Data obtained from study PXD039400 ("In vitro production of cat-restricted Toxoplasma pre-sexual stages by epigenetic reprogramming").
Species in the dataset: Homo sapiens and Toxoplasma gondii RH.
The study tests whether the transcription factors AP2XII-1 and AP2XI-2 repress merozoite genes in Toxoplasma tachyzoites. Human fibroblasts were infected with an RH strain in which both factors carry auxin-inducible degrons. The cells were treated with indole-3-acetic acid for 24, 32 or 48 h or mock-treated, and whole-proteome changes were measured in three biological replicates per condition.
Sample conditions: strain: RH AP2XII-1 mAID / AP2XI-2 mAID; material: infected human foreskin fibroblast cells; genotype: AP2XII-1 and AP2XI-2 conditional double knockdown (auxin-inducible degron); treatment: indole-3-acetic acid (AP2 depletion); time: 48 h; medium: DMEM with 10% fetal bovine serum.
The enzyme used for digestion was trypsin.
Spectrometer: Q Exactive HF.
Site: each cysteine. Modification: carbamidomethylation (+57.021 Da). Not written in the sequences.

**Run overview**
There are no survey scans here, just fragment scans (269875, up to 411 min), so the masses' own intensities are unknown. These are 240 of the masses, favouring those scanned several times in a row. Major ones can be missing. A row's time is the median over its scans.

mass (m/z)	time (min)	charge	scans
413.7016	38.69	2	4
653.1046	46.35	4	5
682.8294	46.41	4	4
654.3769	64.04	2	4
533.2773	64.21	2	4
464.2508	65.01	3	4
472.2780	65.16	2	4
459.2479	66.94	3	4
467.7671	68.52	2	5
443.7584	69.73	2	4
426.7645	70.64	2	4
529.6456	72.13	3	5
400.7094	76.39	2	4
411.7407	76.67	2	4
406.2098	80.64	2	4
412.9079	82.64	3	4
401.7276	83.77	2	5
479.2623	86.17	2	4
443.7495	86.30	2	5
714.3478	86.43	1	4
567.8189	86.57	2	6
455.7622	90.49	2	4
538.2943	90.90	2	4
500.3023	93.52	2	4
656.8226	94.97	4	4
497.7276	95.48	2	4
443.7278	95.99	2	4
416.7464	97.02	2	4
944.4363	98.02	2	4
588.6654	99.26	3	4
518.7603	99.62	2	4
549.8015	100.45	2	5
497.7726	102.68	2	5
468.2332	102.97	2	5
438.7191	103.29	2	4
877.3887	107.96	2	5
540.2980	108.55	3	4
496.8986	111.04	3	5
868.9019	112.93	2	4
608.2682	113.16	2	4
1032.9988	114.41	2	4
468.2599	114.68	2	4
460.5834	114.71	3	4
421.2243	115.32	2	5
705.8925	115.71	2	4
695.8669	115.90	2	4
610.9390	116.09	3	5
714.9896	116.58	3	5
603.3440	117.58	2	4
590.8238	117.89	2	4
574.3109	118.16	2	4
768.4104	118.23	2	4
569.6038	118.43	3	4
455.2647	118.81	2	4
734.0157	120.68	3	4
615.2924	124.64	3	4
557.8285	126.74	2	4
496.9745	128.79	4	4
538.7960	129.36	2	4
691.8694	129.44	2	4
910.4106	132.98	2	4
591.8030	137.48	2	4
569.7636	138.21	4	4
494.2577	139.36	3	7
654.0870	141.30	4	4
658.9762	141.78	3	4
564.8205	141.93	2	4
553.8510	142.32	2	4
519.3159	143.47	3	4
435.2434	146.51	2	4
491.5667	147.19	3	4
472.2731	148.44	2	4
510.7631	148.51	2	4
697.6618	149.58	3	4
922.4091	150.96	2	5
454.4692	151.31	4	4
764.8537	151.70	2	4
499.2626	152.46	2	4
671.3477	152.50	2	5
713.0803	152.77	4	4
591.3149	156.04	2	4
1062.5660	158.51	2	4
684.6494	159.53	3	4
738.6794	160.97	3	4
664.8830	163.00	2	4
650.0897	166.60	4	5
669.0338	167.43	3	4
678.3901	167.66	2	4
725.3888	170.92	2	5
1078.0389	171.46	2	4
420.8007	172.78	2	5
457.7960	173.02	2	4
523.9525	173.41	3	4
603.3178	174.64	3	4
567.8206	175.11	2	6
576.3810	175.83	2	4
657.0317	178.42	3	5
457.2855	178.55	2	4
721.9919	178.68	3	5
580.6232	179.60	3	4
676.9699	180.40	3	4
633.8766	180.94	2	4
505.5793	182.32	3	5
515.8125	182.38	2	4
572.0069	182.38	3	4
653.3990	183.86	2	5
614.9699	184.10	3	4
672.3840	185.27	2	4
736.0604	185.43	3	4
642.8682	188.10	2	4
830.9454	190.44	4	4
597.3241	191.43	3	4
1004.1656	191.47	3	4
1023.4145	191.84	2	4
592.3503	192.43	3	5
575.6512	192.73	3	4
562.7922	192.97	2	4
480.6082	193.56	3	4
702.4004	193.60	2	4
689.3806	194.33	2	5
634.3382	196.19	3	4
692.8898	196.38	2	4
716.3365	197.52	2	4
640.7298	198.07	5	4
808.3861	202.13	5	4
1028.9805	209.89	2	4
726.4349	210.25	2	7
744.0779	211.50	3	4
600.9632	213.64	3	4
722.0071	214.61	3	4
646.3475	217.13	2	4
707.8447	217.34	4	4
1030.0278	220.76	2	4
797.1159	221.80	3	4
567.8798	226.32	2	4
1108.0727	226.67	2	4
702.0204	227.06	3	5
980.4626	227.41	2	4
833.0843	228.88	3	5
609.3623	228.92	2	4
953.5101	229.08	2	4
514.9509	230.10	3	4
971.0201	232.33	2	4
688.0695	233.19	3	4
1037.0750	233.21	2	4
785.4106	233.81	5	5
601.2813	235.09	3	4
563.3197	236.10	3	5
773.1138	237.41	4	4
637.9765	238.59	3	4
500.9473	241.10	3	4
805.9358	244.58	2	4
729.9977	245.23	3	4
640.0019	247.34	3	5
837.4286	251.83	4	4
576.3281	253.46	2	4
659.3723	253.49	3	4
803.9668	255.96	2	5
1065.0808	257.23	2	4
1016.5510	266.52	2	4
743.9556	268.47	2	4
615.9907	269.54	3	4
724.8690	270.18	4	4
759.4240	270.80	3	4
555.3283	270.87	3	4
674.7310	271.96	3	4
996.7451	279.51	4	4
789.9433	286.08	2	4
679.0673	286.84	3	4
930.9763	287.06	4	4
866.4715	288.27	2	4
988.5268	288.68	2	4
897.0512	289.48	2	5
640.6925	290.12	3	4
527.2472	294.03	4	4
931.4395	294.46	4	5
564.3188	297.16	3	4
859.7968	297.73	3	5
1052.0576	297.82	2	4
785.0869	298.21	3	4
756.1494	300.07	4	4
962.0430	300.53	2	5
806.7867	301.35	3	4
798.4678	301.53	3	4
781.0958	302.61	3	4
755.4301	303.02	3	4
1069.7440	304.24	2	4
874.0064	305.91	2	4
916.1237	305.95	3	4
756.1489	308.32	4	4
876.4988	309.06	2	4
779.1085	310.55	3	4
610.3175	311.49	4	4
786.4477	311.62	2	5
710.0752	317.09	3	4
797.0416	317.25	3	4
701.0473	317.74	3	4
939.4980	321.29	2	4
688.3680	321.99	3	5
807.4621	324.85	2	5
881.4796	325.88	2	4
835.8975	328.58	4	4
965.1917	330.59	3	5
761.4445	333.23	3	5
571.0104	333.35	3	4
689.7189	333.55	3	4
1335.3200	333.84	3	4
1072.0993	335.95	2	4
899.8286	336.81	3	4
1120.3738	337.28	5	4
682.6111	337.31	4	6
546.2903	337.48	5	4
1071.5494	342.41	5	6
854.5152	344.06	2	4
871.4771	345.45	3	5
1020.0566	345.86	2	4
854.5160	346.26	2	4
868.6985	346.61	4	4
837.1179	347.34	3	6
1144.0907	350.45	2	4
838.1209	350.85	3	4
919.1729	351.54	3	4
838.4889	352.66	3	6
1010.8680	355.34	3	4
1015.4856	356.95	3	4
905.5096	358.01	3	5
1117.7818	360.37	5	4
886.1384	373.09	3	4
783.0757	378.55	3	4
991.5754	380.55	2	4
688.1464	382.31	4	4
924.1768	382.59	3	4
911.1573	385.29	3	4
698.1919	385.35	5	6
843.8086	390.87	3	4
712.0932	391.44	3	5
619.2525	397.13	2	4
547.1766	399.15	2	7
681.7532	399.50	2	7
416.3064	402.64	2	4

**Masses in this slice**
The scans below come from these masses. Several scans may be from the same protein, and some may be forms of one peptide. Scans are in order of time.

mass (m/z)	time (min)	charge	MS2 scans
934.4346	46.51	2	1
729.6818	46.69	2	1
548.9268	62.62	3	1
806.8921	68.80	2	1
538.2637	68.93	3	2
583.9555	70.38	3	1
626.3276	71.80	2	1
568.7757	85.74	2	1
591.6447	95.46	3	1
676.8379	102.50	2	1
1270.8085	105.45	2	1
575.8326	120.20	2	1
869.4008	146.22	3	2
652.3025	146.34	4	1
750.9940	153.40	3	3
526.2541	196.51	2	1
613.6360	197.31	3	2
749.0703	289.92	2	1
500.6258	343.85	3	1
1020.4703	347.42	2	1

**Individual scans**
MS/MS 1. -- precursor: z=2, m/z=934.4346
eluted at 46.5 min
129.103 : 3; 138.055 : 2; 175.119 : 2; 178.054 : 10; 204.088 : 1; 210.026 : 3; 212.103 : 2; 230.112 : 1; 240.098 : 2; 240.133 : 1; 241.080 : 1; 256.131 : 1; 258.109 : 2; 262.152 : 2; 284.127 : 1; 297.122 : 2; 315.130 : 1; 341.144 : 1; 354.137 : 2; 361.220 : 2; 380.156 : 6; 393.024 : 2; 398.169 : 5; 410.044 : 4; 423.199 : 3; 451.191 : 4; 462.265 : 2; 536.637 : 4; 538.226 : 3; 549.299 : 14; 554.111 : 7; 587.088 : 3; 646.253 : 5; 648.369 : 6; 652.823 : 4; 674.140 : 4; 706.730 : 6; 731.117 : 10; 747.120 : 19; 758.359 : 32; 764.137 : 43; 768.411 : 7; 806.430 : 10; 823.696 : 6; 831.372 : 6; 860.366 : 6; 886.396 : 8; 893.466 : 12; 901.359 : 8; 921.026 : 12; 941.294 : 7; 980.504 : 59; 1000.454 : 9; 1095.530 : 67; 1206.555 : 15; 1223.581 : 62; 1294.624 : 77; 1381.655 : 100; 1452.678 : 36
Candidate peptides:
* EQGTASAQDSSSAVSTVSR	99%
From: DUF1764 domain-containing protein (BN1205_107545, A0A0F7V7Z9, Toxoplasma gondii)
Annotated peaks: 175.119 y1, 230.112 a2, 240.098 b2-H2O, 241.080 b2-NH3, 258.109 b2, 262.152 y2, 297.122 b3-H2O, 315.130 b3, 361.220 y3, 398.169 b4-H2O, 462.265 y4, 549.299 y5, 648.369 y6, 806.430 y8, 893.466 y9, 980.504 y10, 1095.530 y11, 1206.555 y12-NH3, 1223.581 y12, 1294.624 y13, 1381.655 y14, 1452.678 y15

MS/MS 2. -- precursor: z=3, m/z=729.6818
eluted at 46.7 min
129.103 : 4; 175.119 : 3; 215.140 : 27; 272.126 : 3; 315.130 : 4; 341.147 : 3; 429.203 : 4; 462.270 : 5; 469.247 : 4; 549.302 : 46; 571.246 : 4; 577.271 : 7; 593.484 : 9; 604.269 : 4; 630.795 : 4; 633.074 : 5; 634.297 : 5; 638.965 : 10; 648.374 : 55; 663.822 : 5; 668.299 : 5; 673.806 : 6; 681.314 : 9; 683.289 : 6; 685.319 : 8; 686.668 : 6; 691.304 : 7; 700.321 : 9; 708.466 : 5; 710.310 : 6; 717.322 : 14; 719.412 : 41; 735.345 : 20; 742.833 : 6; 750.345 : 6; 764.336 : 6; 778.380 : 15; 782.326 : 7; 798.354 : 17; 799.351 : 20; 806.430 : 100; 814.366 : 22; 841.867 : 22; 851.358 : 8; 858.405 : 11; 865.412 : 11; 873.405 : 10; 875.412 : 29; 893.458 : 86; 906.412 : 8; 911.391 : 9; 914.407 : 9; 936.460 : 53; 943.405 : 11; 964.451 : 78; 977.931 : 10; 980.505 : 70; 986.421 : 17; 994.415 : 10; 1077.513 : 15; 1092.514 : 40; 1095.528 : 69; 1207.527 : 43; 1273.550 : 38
Compared with scan 1, the neutral mass is about 319.17 Da heavier. Shared peaks include scan 1's y1, y4, y5, y6, y8, y9, y10 and y11. Moved by the same mass: scan 1's b2 to 577.271 (b4 here), b3 to 634.297 (b5 here).
Candidate peptides:
* YREQGTASAQDSSSAVSTVSR	99%
From: DUF1764 domain-containing protein (BN1205_107545, A0A0F7V7Z9, Toxoplasma gondii)
Annotated peaks: 175.119 y1, 315.130 internal EQG, 462.270 y4, 549.302 y5, 577.271 b4, 604.269 b11++, 634.297 b5, 648.374 y6, 691.304 b13++, 717.322 b6-H2O, 719.412 y7, 735.345 b6, 806.430 y8, 875.412 b8-H2O, 893.458 y9, 936.460 a9, 964.451 b9, 980.505 y10, 1077.513 y11-H2O, 1092.514 b10, 1095.528 y11, 1207.527 b11

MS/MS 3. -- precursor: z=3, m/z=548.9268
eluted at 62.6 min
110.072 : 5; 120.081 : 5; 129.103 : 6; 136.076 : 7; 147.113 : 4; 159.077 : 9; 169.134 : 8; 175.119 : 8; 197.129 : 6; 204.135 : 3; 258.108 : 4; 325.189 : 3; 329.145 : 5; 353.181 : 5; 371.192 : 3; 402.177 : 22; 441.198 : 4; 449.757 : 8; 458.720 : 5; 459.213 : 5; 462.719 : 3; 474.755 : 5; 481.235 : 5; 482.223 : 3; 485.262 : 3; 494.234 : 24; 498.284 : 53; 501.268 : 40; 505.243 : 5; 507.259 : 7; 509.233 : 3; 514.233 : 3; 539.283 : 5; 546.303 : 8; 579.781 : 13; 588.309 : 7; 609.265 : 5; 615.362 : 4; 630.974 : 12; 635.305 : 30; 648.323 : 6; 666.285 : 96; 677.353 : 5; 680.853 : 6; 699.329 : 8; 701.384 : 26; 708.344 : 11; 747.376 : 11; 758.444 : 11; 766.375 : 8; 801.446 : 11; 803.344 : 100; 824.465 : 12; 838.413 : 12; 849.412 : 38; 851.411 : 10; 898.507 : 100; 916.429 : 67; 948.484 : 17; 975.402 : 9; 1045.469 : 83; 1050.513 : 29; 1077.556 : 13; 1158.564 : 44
Candidate peptides:
* TGAEQLELHGDTW(+31.99)R	90%
From: Adenylyl cyclase associated protein (BN1205_094110, B9PJM1, Toxoplasma gondii)
Annotated peaks: 110.072 imm H, 159.077 b2, 175.119 y1, 258.108 internal EQ, 329.145 internal AEQ, 353.181 internal EQL-H2O, 371.192 internal EQL, 402.177 y6++, 458.720 y7++, 481.235 b9-H2O++, 494.234 y3, 514.233 y8-H2O++, 579.781 y9++, 609.265 y4, 635.305 y10-NH3++, 666.285 y5, 699.329 y11-H2O++, 803.344 y6, 916.429 y7, 1045.469 y8, 1158.564 y9

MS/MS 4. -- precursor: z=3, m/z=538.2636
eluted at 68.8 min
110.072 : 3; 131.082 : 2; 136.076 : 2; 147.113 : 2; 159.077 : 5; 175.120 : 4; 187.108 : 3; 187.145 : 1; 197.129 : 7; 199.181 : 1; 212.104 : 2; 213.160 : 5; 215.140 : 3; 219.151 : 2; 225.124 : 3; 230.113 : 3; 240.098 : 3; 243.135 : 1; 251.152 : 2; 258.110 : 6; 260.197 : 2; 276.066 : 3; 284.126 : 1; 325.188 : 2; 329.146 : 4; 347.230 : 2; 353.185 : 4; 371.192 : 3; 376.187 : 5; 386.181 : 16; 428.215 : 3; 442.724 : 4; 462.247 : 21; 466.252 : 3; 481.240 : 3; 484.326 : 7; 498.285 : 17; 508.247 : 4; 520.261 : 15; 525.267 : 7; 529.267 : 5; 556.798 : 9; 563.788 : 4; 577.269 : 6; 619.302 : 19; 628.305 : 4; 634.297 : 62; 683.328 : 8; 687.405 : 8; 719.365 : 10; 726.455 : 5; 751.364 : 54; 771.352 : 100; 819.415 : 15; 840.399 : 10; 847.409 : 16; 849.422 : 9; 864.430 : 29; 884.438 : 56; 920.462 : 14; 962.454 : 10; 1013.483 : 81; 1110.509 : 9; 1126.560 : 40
Against scan 3, the neutral mass is about 31.99 Da lighter. The peaks in common include that scan's b2 and y1. Shifted by that mass, divided by the ion's charge: that scan's y3 to 462.247, y4 to 577.269, y5 to 634.297, y6 to 771.352, y6++ to 386.181.
Candidate peptides:
* TGAEQLELHGDTWR	99%
From: Adenylyl cyclase associated protein (BN1205_094110, B9PJM1, Toxoplasma gondii)
Annotated peaks: 110.072 imm H, 131.082 a2, 159.077 b2, 175.120 y1, 212.104 b3-H2O, 215.140 internal LE-CO, 225.124 internal LE-H2O, 230.113 b3, 240.098 internal EQ-H2O, 243.135 internal LE, 251.152 internal LH, 258.110 internal EQ, 329.146 internal AEQ, 353.185 internal EQL-H2O, 371.192 internal EQL, 386.181 y6++, 442.724 y7++, 462.247 y3, 481.240 b9-H2O++, 563.788 y9++, 577.269 y4, 619.302 y10-NH3++, 634.297 y5, 683.328 y11-H2O++, 771.352 y6, 884.438 y7, 962.454 b9-NH3, 1013.483 y8, 1126.560 y9

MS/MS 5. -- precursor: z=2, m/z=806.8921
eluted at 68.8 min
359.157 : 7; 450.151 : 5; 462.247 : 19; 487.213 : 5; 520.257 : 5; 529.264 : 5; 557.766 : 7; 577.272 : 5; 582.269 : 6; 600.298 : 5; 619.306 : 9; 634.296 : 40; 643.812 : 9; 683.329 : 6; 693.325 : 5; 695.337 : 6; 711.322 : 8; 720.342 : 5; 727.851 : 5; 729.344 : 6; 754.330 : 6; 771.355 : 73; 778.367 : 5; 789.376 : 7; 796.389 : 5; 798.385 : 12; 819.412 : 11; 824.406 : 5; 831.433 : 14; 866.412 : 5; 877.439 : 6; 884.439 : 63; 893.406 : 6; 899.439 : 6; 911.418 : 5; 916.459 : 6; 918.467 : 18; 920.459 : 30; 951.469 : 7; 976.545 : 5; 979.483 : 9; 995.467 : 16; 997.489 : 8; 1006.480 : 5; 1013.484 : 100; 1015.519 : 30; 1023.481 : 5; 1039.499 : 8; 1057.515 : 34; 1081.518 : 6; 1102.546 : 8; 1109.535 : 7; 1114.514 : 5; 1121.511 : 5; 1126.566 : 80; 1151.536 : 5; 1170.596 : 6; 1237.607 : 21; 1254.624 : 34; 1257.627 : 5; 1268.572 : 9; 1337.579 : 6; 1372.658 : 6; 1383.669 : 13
The same neutral mass as scan 4, in a different charge state and at about the same time. The peaks in common include scan 4's y3, y4, y5, y6, y7, y8 and y9.
Candidate peptides:
* TGAEQLELHGDTWR	99%
From: Adenylyl cyclase associated protein (BN1205_094110, B9PJM1, Toxoplasma gondii)
Annotated peaks: 359.157 b4, 462.247 y3, 487.213 b5, 577.272 y4, 600.298 b6, 619.306 y10-NH3++, 634.296 y5, 683.329 y11-H2O++, 727.851 y12++, 729.344 b7, 754.330 y6-NH3, 771.355 y6, 798.385 precursor-NH3++, 884.439 y7, 979.483 b9, 995.467 y8-H2O, 1013.484 y8, 1109.535 y9-NH3, 1126.566 y9, 1151.536 b11, 1237.607 y10-NH3, 1254.624 y10, 1383.669 y11

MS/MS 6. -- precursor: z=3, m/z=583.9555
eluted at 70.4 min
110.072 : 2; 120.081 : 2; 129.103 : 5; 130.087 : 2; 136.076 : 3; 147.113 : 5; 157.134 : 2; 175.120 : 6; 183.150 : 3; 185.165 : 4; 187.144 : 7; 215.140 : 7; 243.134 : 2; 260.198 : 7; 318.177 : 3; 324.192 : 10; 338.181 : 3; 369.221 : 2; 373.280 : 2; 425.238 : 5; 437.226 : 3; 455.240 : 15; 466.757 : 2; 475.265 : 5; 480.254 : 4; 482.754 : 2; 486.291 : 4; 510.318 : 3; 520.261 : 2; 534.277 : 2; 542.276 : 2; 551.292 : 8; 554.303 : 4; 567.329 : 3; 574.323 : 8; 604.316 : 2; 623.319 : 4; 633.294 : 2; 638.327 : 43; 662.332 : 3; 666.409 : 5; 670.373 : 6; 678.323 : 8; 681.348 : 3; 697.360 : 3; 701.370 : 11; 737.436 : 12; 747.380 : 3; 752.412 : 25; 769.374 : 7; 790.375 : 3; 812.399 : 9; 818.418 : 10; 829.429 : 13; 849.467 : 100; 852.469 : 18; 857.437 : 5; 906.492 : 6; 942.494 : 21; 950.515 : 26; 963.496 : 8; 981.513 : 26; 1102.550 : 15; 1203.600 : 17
Candidate peptides:
* VLSSCTCLQFVHGNK	99%
From: Adenylyl cyclase associated protein (BN1205_094110, B9PJM1, Toxoplasma gondii)
Annotated peaks: 110.072 imm H, 120.081 imm F, 129.103 y1-H2O, 130.087 y1-NH3, 147.113 y1, 185.165 a2, 318.177 y3, 437.226 y4-H2O, 455.240 y4, 554.303 y5, 701.370 y6, 812.399 y7-NH3, 829.429 y7, 1102.550 y9, 1203.600 y10

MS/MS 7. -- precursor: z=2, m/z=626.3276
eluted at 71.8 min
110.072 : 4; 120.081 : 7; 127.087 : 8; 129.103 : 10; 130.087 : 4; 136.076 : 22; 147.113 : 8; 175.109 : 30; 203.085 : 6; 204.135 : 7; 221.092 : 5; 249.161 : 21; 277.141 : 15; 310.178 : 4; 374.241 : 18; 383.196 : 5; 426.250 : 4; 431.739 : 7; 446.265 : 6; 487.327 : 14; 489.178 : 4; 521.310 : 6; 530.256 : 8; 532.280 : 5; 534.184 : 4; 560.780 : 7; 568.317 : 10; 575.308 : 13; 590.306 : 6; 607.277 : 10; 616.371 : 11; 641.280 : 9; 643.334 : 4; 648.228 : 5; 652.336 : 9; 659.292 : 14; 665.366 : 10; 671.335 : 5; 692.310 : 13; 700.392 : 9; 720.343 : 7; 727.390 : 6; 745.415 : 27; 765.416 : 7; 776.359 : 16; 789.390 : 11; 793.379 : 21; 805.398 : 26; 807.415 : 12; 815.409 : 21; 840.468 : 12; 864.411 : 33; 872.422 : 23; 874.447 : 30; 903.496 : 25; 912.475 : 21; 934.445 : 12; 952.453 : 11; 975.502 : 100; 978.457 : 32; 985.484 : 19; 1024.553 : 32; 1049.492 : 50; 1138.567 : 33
Candidate peptides:
* IYTEEELGIGK	99%
From: DUF1764 domain-containing protein (BN1205_107545, A0A0F7V7Z9, Toxoplasma gondii)
Annotated peaks: 129.103 y1-H2O, 130.087 y1-NH3, 136.076 imm Y, 147.113 y1, 204.135 y2, 249.161 a2, 374.241 y4, 487.327 y5, 560.780 y10-H2O++, 616.371 y6, 745.415 y7, 874.447 y8, 975.502 y9, 1138.567 y10

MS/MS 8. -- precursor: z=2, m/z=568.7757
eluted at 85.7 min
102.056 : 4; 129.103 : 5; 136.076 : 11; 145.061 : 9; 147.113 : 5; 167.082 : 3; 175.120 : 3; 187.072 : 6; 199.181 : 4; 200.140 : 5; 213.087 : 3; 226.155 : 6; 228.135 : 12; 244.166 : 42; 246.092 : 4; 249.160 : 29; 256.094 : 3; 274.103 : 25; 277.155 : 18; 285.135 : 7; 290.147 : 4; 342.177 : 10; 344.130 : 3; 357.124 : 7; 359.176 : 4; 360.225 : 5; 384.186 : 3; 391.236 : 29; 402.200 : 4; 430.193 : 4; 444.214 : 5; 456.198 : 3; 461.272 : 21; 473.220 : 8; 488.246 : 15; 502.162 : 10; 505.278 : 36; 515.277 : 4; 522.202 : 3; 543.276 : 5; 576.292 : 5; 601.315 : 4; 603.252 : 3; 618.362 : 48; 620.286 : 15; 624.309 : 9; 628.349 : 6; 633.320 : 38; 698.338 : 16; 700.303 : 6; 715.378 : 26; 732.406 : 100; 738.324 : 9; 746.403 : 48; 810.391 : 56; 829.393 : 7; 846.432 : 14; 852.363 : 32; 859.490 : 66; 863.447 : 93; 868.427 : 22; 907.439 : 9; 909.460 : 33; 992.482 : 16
Candidate peptides:
* SGEMNLNFPK	99%
From: Adenylyl cyclase associated protein (BN1205_094110, B9PJM1, Toxoplasma gondii)
Annotated peaks: 102.056 imm E, 129.103 y1-H2O, 145.061 b2, 147.113 y1, 187.072 internal GE, 200.140 internal NL-CO, 226.155 y2-H2O, 228.135 internal NL, 244.166 y2, 246.092 internal MN, 256.094 b3-H2O, 274.103 b3, 342.177 internal NLN, 359.176 internal MNL, 391.236 y3, 473.220 internal MNLN, 502.162 b5-NH3, 505.278 y4, 618.362 y5, 715.378 y6-NH3, 732.406 y6, 863.447 y7, 992.482 y8

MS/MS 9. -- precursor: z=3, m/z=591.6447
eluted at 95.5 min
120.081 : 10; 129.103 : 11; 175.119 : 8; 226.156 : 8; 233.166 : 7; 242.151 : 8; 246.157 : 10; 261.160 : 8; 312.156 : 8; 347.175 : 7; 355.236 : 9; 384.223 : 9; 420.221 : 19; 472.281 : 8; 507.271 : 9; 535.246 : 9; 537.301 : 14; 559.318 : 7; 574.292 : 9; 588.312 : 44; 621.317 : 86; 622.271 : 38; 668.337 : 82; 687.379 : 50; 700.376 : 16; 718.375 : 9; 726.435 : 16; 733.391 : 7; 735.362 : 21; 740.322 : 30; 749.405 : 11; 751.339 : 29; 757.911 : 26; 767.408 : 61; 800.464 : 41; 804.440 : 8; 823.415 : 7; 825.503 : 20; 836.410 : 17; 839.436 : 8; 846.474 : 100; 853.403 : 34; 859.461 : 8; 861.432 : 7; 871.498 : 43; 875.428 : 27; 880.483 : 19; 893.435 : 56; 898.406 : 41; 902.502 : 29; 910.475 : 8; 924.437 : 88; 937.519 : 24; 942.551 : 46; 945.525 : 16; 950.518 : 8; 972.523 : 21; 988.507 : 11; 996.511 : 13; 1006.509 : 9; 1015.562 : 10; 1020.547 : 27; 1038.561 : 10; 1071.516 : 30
Candidate peptides:
* LRPGEDVLGTLSDSGTR	99%
From: Bromodomain-containing protein (BN1205_031620, V4ZFE9, Toxoplasma gondii)
Annotated peaks: 175.119 y1, 420.221 y4, 535.246 y5, 622.271 y6, 668.337 b6, 735.362 y7, 749.405 b7-H2O, 767.408 b7, 836.410 y8, 875.428 y9-H2O, 880.483 b8, 893.435 y9, 937.519 b9, 988.507 y10-H2O, 1006.509 y10, 1020.547 b10-H2O, 1038.561 b10
Another precursor seems to contribute: AAVAALVGVADAR/2 at m/z 592.35, with 242.151 b3, 246.157 y2, 384.223 b5, 588.312 y6, 687.379 y7, 800.464 y8, 871.498 y9

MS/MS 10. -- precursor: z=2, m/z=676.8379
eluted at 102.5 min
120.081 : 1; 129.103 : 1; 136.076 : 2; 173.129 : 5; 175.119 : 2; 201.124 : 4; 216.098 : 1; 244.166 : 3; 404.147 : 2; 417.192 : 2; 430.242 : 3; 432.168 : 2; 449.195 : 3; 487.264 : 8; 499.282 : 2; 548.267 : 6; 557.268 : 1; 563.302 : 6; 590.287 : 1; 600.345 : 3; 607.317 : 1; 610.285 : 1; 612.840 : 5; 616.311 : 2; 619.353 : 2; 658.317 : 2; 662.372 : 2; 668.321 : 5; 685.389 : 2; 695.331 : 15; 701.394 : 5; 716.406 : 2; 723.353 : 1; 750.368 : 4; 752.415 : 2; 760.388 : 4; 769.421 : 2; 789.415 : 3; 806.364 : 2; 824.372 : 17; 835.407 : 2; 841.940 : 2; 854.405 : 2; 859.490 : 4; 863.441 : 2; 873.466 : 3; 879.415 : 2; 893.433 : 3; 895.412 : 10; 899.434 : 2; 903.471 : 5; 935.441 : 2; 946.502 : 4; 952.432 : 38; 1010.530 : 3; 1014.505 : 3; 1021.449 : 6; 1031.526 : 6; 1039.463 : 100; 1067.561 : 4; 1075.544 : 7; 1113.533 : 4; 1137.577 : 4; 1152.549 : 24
Candidate peptides:
* SLISGAEFVNCR	99%
From: Adenylyl cyclase associated protein (BN1205_094110, B9PJM1, Toxoplasma gondii)
Annotated peaks: 120.081 imm F, 173.129 a2, 175.119 y1, 201.124 b2, 216.098 internal SGA, 432.168 y3-NH3, 449.195 y3, 548.267 y4, 668.321 precursor-NH3++, 695.331 y5, 806.364 y6-H2O, 824.372 y6, 895.412 y7, 952.432 y8, 1021.449 y9-H2O, 1039.463 y9, 1152.549 y10

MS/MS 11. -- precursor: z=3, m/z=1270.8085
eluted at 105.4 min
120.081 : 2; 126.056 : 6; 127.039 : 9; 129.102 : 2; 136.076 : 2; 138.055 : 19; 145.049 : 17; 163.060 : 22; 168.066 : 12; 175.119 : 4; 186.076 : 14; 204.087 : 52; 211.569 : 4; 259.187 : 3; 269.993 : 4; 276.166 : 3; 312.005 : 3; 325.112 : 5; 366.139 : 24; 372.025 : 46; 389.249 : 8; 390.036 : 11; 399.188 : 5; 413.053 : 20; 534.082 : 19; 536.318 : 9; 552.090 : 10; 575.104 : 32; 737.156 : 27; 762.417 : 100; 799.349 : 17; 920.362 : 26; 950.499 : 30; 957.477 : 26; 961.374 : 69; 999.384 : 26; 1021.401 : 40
Candidate peptides: unidentified

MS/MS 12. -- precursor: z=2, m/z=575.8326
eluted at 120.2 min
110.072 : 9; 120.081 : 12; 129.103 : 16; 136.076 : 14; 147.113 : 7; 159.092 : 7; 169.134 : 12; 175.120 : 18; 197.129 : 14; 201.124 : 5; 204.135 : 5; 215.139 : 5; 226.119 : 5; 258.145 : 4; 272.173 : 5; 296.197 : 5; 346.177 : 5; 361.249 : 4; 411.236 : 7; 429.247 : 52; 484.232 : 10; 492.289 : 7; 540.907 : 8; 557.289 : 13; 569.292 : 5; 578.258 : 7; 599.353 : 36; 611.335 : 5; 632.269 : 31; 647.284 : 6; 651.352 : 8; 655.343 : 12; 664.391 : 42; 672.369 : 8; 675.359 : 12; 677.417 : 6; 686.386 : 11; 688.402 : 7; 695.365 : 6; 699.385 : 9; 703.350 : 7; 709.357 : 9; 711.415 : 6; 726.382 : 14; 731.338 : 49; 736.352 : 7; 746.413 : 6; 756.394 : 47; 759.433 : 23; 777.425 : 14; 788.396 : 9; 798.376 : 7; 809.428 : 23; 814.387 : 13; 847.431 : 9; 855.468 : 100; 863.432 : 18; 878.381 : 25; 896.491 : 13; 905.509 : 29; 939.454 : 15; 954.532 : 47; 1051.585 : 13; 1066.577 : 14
Candidate peptides:
* VPVVTYMTLK	99%
From: Bromodomain-containing protein (BN1205_031620, V4ZFE9, Toxoplasma gondii)
Annotated peaks: 129.103 y1-H2O, 136.076 imm Y, 147.113 y1, 169.134 a2, 197.129 b2, 296.197 b3, 346.177 internal MTL, 361.249 y3, 492.289 y4, 655.343 y5, 756.394 y6, 855.468 y7, 954.532 y8, 1051.585 y9
Another precursor seems to contribute: KDCEVVM(+15.99)MIGLPGAGK/3 at m/z 574.29, with 204.135 y2, 429.247 y5, 599.353 y7, 632.269 b5, 731.338 b6, 878.381 b7

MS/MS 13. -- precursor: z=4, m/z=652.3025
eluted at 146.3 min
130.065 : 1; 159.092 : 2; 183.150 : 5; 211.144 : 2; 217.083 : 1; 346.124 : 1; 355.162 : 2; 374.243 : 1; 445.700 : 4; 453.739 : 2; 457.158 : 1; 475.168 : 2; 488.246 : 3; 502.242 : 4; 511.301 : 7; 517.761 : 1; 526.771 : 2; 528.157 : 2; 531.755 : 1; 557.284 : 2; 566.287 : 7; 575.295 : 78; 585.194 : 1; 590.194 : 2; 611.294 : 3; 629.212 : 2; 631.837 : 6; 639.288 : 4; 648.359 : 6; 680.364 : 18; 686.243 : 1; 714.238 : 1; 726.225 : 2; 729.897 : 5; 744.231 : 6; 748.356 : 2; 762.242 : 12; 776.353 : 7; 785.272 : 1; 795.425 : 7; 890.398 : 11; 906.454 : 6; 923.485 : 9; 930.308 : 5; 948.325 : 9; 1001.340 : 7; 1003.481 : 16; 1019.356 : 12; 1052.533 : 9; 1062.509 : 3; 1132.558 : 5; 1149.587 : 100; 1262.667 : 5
Candidate peptides:
* TDEEDGDWAEVPIPEQFHHNIK	99%
From: Adenylyl cyclase associated protein (BN1205_094110, B9PJM1, Toxoplasma gondii)
Annotated peaks: 159.092 imm W, 183.150 internal PI-CO, 211.144 internal PI, 217.083 b2, 346.124 b3, 355.162 internal PEQ, 374.243 y3, 453.739 y7-NH3++, 457.158 b4-H2O, 475.168 b4, 511.301 y4, 517.761 y8-H2O++, 526.771 y8++, 566.287 y9-H2O++, 575.295 y9++, 590.194 b5, 629.212 b6-H2O, 631.837 y10++, 639.288 internal PEQFH, 648.359 y5, 680.364 y11++, 729.897 y12++, 744.231 b7-H2O, 762.242 b7, 776.353 internal PEQFHH, 795.425 y6, 906.454 y7-NH3, 923.485 y7, 930.308 b8-H2O, 948.325 b8, 1001.340 b9-H2O, 1019.356 b9, 1052.533 y8, 1132.558 y9-NH3, 1149.587 y9, 1262.667 y10

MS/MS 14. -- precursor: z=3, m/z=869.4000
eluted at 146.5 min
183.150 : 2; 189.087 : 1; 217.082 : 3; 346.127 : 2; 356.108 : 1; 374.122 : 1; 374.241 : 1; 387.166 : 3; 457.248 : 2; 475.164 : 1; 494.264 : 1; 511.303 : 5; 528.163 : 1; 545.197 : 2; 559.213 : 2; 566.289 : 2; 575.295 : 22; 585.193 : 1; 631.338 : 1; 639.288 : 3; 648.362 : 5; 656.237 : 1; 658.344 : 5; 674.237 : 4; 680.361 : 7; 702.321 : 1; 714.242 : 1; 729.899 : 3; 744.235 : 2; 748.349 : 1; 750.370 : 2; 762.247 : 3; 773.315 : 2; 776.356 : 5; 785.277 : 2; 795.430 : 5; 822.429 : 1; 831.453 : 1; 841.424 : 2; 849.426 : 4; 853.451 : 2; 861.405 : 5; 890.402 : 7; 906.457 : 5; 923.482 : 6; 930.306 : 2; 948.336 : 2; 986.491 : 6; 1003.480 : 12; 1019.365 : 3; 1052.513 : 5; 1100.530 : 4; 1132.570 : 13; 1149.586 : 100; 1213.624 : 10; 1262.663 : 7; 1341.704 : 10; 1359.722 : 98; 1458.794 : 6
The same neutral mass as scan 13, at another charge and at about the same time. Recurring here: that scan's y5, y6, y7, y9, y9++, y10, y11++ and y12++.
Candidate peptides:
* TDEEDGDWAEVPIPEQFHHNIK	99%
From: Adenylyl cyclase associated protein (BN1205_094110, B9PJM1, Toxoplasma gondii)
Annotated peaks: 189.087 a2, 217.082 b2, 346.127 b3, 356.108 internal DEE-H2O, 374.122 internal DEE, 374.241 y3, 387.166 internal WAE, 475.164 b4, 511.303 y4, 566.289 y9-H2O++, 575.295 y9++, 631.338 y5-NH3, 639.288 internal PEQFH, 648.362 y5, 680.361 y11++, 729.899 y12++, 744.235 b7-H2O, 762.247 b7, 776.356 internal PEQFHH, 795.430 y6, 906.457 y7-NH3, 923.482 y7, 930.306 b8-H2O, 948.336 b8, 1019.365 b9, 1132.570 y9-NH3, 1149.586 y9, 1262.663 y10, 1341.704 y11-H2O, 1359.722 y11, 1458.794 y12

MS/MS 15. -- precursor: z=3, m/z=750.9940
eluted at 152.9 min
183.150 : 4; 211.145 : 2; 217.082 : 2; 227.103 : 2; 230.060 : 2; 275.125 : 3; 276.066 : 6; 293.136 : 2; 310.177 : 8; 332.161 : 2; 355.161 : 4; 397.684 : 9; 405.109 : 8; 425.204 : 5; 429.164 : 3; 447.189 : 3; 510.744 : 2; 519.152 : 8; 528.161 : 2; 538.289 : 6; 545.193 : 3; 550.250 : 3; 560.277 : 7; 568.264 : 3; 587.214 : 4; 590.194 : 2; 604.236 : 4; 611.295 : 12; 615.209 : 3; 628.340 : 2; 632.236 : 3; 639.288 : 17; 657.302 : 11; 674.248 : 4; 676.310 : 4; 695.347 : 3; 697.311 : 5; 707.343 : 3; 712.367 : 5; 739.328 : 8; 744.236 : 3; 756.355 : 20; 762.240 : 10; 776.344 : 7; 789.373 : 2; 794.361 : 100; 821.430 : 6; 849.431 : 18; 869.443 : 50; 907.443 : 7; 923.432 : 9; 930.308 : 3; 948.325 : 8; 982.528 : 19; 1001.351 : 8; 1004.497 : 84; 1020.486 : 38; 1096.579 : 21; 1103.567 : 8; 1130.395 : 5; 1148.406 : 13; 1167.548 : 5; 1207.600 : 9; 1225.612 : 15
Relative to scan 14, the neutral mass is about 355.22 Da lighter. Recurring here: scan 14's b2, b7 and b8. Moved by the same mass, divided by the ion's charge: that scan's y5 to 293.136 (y2 here), y7 to 568.264 (y4 here), y9 to 794.361 (y6 here), y9++ to 397.684 (y6++ here), y10 to 907.443 (y7 here).
Candidate peptides:
* TDEEDGDWAEVPIPEQFHH	99%
From: Adenylyl cyclase associated protein (BN1205_094110, B9PJM1, Toxoplasma gondii)
Annotated peaks: 183.150 internal PI-CO, 211.145 internal PI, 217.082 b2, 227.103 internal PE, 275.125 y2-H2O, 293.136 y2, 355.161 internal PEQ, 397.684 y6++, 550.250 y4-H2O, 568.264 y4, 590.194 b5, 639.288 internal PEQFH, 697.311 y5, 712.367 internal PIPEQF, 744.236 b7-H2O, 762.240 b7, 776.344 y6-H2O, 794.361 y6, 907.443 y7, 930.308 b8-H2O, 948.325 b8, 1001.351 b9-H2O, 1004.497 y8, 1103.567 y9, 1130.395 b10-H2O, 1148.406 b10

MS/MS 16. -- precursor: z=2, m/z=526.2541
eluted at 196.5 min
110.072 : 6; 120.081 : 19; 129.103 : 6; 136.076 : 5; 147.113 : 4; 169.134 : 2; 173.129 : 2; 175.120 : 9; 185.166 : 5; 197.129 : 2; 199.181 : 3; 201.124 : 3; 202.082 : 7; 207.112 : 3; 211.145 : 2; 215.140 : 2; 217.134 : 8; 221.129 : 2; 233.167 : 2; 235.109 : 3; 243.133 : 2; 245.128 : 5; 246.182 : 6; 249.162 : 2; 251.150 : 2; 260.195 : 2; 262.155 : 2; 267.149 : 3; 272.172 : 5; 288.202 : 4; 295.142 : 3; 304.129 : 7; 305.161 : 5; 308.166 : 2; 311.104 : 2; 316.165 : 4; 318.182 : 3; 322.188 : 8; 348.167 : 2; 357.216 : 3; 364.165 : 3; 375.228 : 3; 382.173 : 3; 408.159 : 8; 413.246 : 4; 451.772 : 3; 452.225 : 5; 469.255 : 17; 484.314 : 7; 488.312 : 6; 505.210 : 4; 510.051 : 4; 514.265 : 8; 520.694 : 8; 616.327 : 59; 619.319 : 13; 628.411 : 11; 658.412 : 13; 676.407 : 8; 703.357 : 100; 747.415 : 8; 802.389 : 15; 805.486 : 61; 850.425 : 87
Candidate peptides:
* SNFSFFFR	99%
From: Bromodomain-containing protein (BN1205_031620, V4ZFE9, Toxoplasma gondii)
Annotated peaks: 120.081 imm F, 175.120 y1, 202.082 b2, 207.112 internal FS-CO, 235.109 internal FS, 267.149 internal FF-CO, 295.142 internal FF, 305.161 y2-NH3, 322.188 y2, 452.225 y3-NH3, 469.255 y3, 616.327 y4, 703.357 y5, 850.425 y6
Another precursor seems to contribute: FPFAVLEVK/2 at m/z 525.31, with 147.113 y1, 245.128 b2, 246.182 y2, 375.228 y3, 488.312 y4, 658.412 y6, 805.486 y7

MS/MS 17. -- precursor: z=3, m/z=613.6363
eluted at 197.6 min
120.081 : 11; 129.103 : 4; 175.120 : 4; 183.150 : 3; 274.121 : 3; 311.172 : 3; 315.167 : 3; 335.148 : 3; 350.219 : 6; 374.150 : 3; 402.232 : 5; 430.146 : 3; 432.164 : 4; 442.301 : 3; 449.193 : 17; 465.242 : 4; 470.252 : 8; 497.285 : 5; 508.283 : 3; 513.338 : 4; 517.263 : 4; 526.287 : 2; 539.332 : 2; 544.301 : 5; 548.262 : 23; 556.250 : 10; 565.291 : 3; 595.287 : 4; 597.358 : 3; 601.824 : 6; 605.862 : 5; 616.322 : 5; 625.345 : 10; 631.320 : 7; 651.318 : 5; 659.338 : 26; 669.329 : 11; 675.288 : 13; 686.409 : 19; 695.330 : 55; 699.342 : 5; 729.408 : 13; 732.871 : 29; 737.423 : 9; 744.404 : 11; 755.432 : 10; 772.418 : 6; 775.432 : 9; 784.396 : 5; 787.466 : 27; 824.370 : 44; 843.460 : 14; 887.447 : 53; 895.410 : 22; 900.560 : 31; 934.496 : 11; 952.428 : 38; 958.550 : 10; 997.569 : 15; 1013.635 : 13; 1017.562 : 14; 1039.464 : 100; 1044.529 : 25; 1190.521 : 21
Compared with scan 10, this peptide measures about 486.23 Da heavier. Recurring here: that scan's y1, y3, y4, y5, y6, y7, y8 and y9.
Candidate peptides:
* LCVNSLISGAEFVNCR	99%
From: Adenylyl cyclase associated protein (BN1205_094110, B9PJM1, Toxoplasma gondii)
Annotated peaks: 120.081 imm F, 175.120 y1, 274.121 b2, 315.167 internal NSL, 335.148 y2, 374.150 internal CVN, 432.164 y3-NH3, 449.193 y3, 548.262 y4, 556.250 b5-H2O, 695.330 y5, 824.370 y6, 895.410 y7, 952.428 y8, 1039.464 y9
Another precursor seems to contribute: LVHFGAFDVFDDEEVREGLKK/4 at m/z 613.32, with 350.219 b3, 497.285 b4, 625.345 b6, 772.418 b7, 887.447 b8

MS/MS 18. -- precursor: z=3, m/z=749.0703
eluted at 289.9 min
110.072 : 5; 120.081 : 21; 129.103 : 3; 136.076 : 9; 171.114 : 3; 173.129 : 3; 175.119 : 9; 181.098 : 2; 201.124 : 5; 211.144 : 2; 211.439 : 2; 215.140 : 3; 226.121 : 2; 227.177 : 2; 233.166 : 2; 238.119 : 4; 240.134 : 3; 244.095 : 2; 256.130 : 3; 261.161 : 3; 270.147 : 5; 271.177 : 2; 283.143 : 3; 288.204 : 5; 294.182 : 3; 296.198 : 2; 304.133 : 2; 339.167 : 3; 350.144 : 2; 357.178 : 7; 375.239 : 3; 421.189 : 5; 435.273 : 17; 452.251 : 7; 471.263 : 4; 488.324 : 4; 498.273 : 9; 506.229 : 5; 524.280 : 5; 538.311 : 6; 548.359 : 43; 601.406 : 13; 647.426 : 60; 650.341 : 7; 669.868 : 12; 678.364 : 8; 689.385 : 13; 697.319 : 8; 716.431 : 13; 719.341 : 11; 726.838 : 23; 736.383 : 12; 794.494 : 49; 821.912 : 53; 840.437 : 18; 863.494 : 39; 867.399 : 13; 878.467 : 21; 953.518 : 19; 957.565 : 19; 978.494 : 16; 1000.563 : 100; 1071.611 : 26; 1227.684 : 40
Candidate peptides:
* SSLSLLGDDQGGIHFDLLSLR picked at isotope +2	90%
From: Bromodomain-containing protein (BN1205_031620, V4ZFE9, Toxoplasma gondii)
Annotated peaks: 110.072 imm H, 120.081 imm F, 171.114 internal LG, 173.129 internal SL-CO, 175.119 y1, 201.124 internal SL, 227.177 internal LL, 244.095 internal DQ, 270.147 b3-H2O, 271.177 y2-NH3, 288.204 y2, 357.178 b4-H2O, 375.239 y3, 488.324 y4, 601.406 y5, 669.868 y12-NH3++, 678.364 y12++, 716.431 y6, 821.912 y15++, 863.494 y7, 878.467 y16++, 978.494 b19++, 1000.563 y8, 1227.684 y11

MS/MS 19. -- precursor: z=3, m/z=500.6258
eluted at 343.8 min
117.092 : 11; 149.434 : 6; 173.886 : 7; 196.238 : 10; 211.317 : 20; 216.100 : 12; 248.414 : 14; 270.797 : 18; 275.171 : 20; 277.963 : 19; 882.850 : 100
Candidate peptides:
* TNFVSHLLSLLGAK	60%
From: Bromodomain-containing protein (BN1205_031620, V4ZFE9, Toxoplasma gondii), if the peptide is right
Annotated peaks: 216.100 b2, 275.171 y3

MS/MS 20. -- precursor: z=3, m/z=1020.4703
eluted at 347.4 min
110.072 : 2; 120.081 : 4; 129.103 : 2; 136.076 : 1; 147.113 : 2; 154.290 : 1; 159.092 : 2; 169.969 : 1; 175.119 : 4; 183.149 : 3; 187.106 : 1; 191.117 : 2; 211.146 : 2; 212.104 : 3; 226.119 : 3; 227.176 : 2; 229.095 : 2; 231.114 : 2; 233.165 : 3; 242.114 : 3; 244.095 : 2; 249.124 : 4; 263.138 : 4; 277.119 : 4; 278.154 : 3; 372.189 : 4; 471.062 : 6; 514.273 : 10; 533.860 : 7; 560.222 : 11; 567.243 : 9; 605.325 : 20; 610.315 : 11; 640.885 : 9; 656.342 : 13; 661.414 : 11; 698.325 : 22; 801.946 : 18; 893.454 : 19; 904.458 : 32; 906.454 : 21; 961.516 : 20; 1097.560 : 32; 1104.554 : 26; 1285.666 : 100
Candidate peptides: no confident match

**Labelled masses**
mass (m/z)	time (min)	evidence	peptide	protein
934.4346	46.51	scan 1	EQGTASAQDSSSAVSTVSR	DUF1764 domain-containing protein (A0A0F7V7Z9)
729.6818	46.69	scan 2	YREQGTASAQDSSSAVSTVSR	DUF1764 domain-containing protein (A0A0F7V7Z9)
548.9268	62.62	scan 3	TGAEQLELHGDTW(+31.99)R	Adenylyl cyclase associated protein (B9PJM1)
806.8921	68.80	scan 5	TGAEQLELHGDTWR	Adenylyl cyclase associated protein (B9PJM1)
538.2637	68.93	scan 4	TGAEQLELHGDTWR	Adenylyl cyclase associated protein (B9PJM1)
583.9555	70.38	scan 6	VLSSCTCLQFVHGNK	Adenylyl cyclase associated protein (B9PJM1)
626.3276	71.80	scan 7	IYTEEELGIGK	DUF1764 domain-containing protein (A0A0F7V7Z9)
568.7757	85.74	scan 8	SGEMNLNFPK	Adenylyl cyclase associated protein (B9PJM1)
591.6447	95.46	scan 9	LRPGEDVLGTLSDSGTR	Bromodomain-containing protein (V4ZFE9)
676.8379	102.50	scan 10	SLISGAEFVNCR	Adenylyl cyclase associated protein (B9PJM1)
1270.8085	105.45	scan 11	no label	-
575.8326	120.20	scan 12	VPVVTYMTLK	Bromodomain-containing protein (V4ZFE9)
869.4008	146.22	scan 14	TDEEDGDWAEVPIPEQFHHNIK	Adenylyl cyclase associated protein (B9PJM1)
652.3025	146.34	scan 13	TDEEDGDWAEVPIPEQFHHNIK	Adenylyl cyclase associated protein (B9PJM1)
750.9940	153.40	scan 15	TDEEDGDWAEVPIPEQFHH	Adenylyl cyclase associated protein (B9PJM1)
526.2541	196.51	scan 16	SNFSFFFR	Bromodomain-containing protein (V4ZFE9)
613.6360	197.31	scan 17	LCVNSLISGAEFVNCR	Adenylyl cyclase associated protein (B9PJM1)
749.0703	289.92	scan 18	SSLSLLGDDQGGIHFDLLSLR picked at isotope +2	Bromodomain-containing protein (V4ZFE9)
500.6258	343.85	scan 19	TNFVSHLLSLLGAK (uncertain)	Bromodomain-containing protein (V4ZFE9), if the peptide is right
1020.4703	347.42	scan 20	no label	-

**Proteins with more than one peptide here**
- Scans 1, 2 and 7: 3 peptides of DUF1764 domain-containing protein (BN1205_107545, A0A0F7V7Z9, Toxoplasma gondii). These scans cover residues 33-53 and 211-221 of its 236 residues.
- Scans 3, 4, 5, 6, 8, 10, 13, 14, 15 and 17: 7 peptides of Adenylyl cyclase associated protein (BN1205_094110, B9PJM1, Toxoplasma gondii). These scans cover residues 2-16, 40-53, 104-119 and 158-189 of its 203 residues.
- Scans 9, 12, 16 and 18: 4 peptides of Bromodomain-containing protein (BN1205_031620, V4ZFE9, Toxoplasma gondii). These scans cover residues 105-125, 546-555, 988-995 and 1744-1760 of its 2973 residues. Scan 19 may belong here too.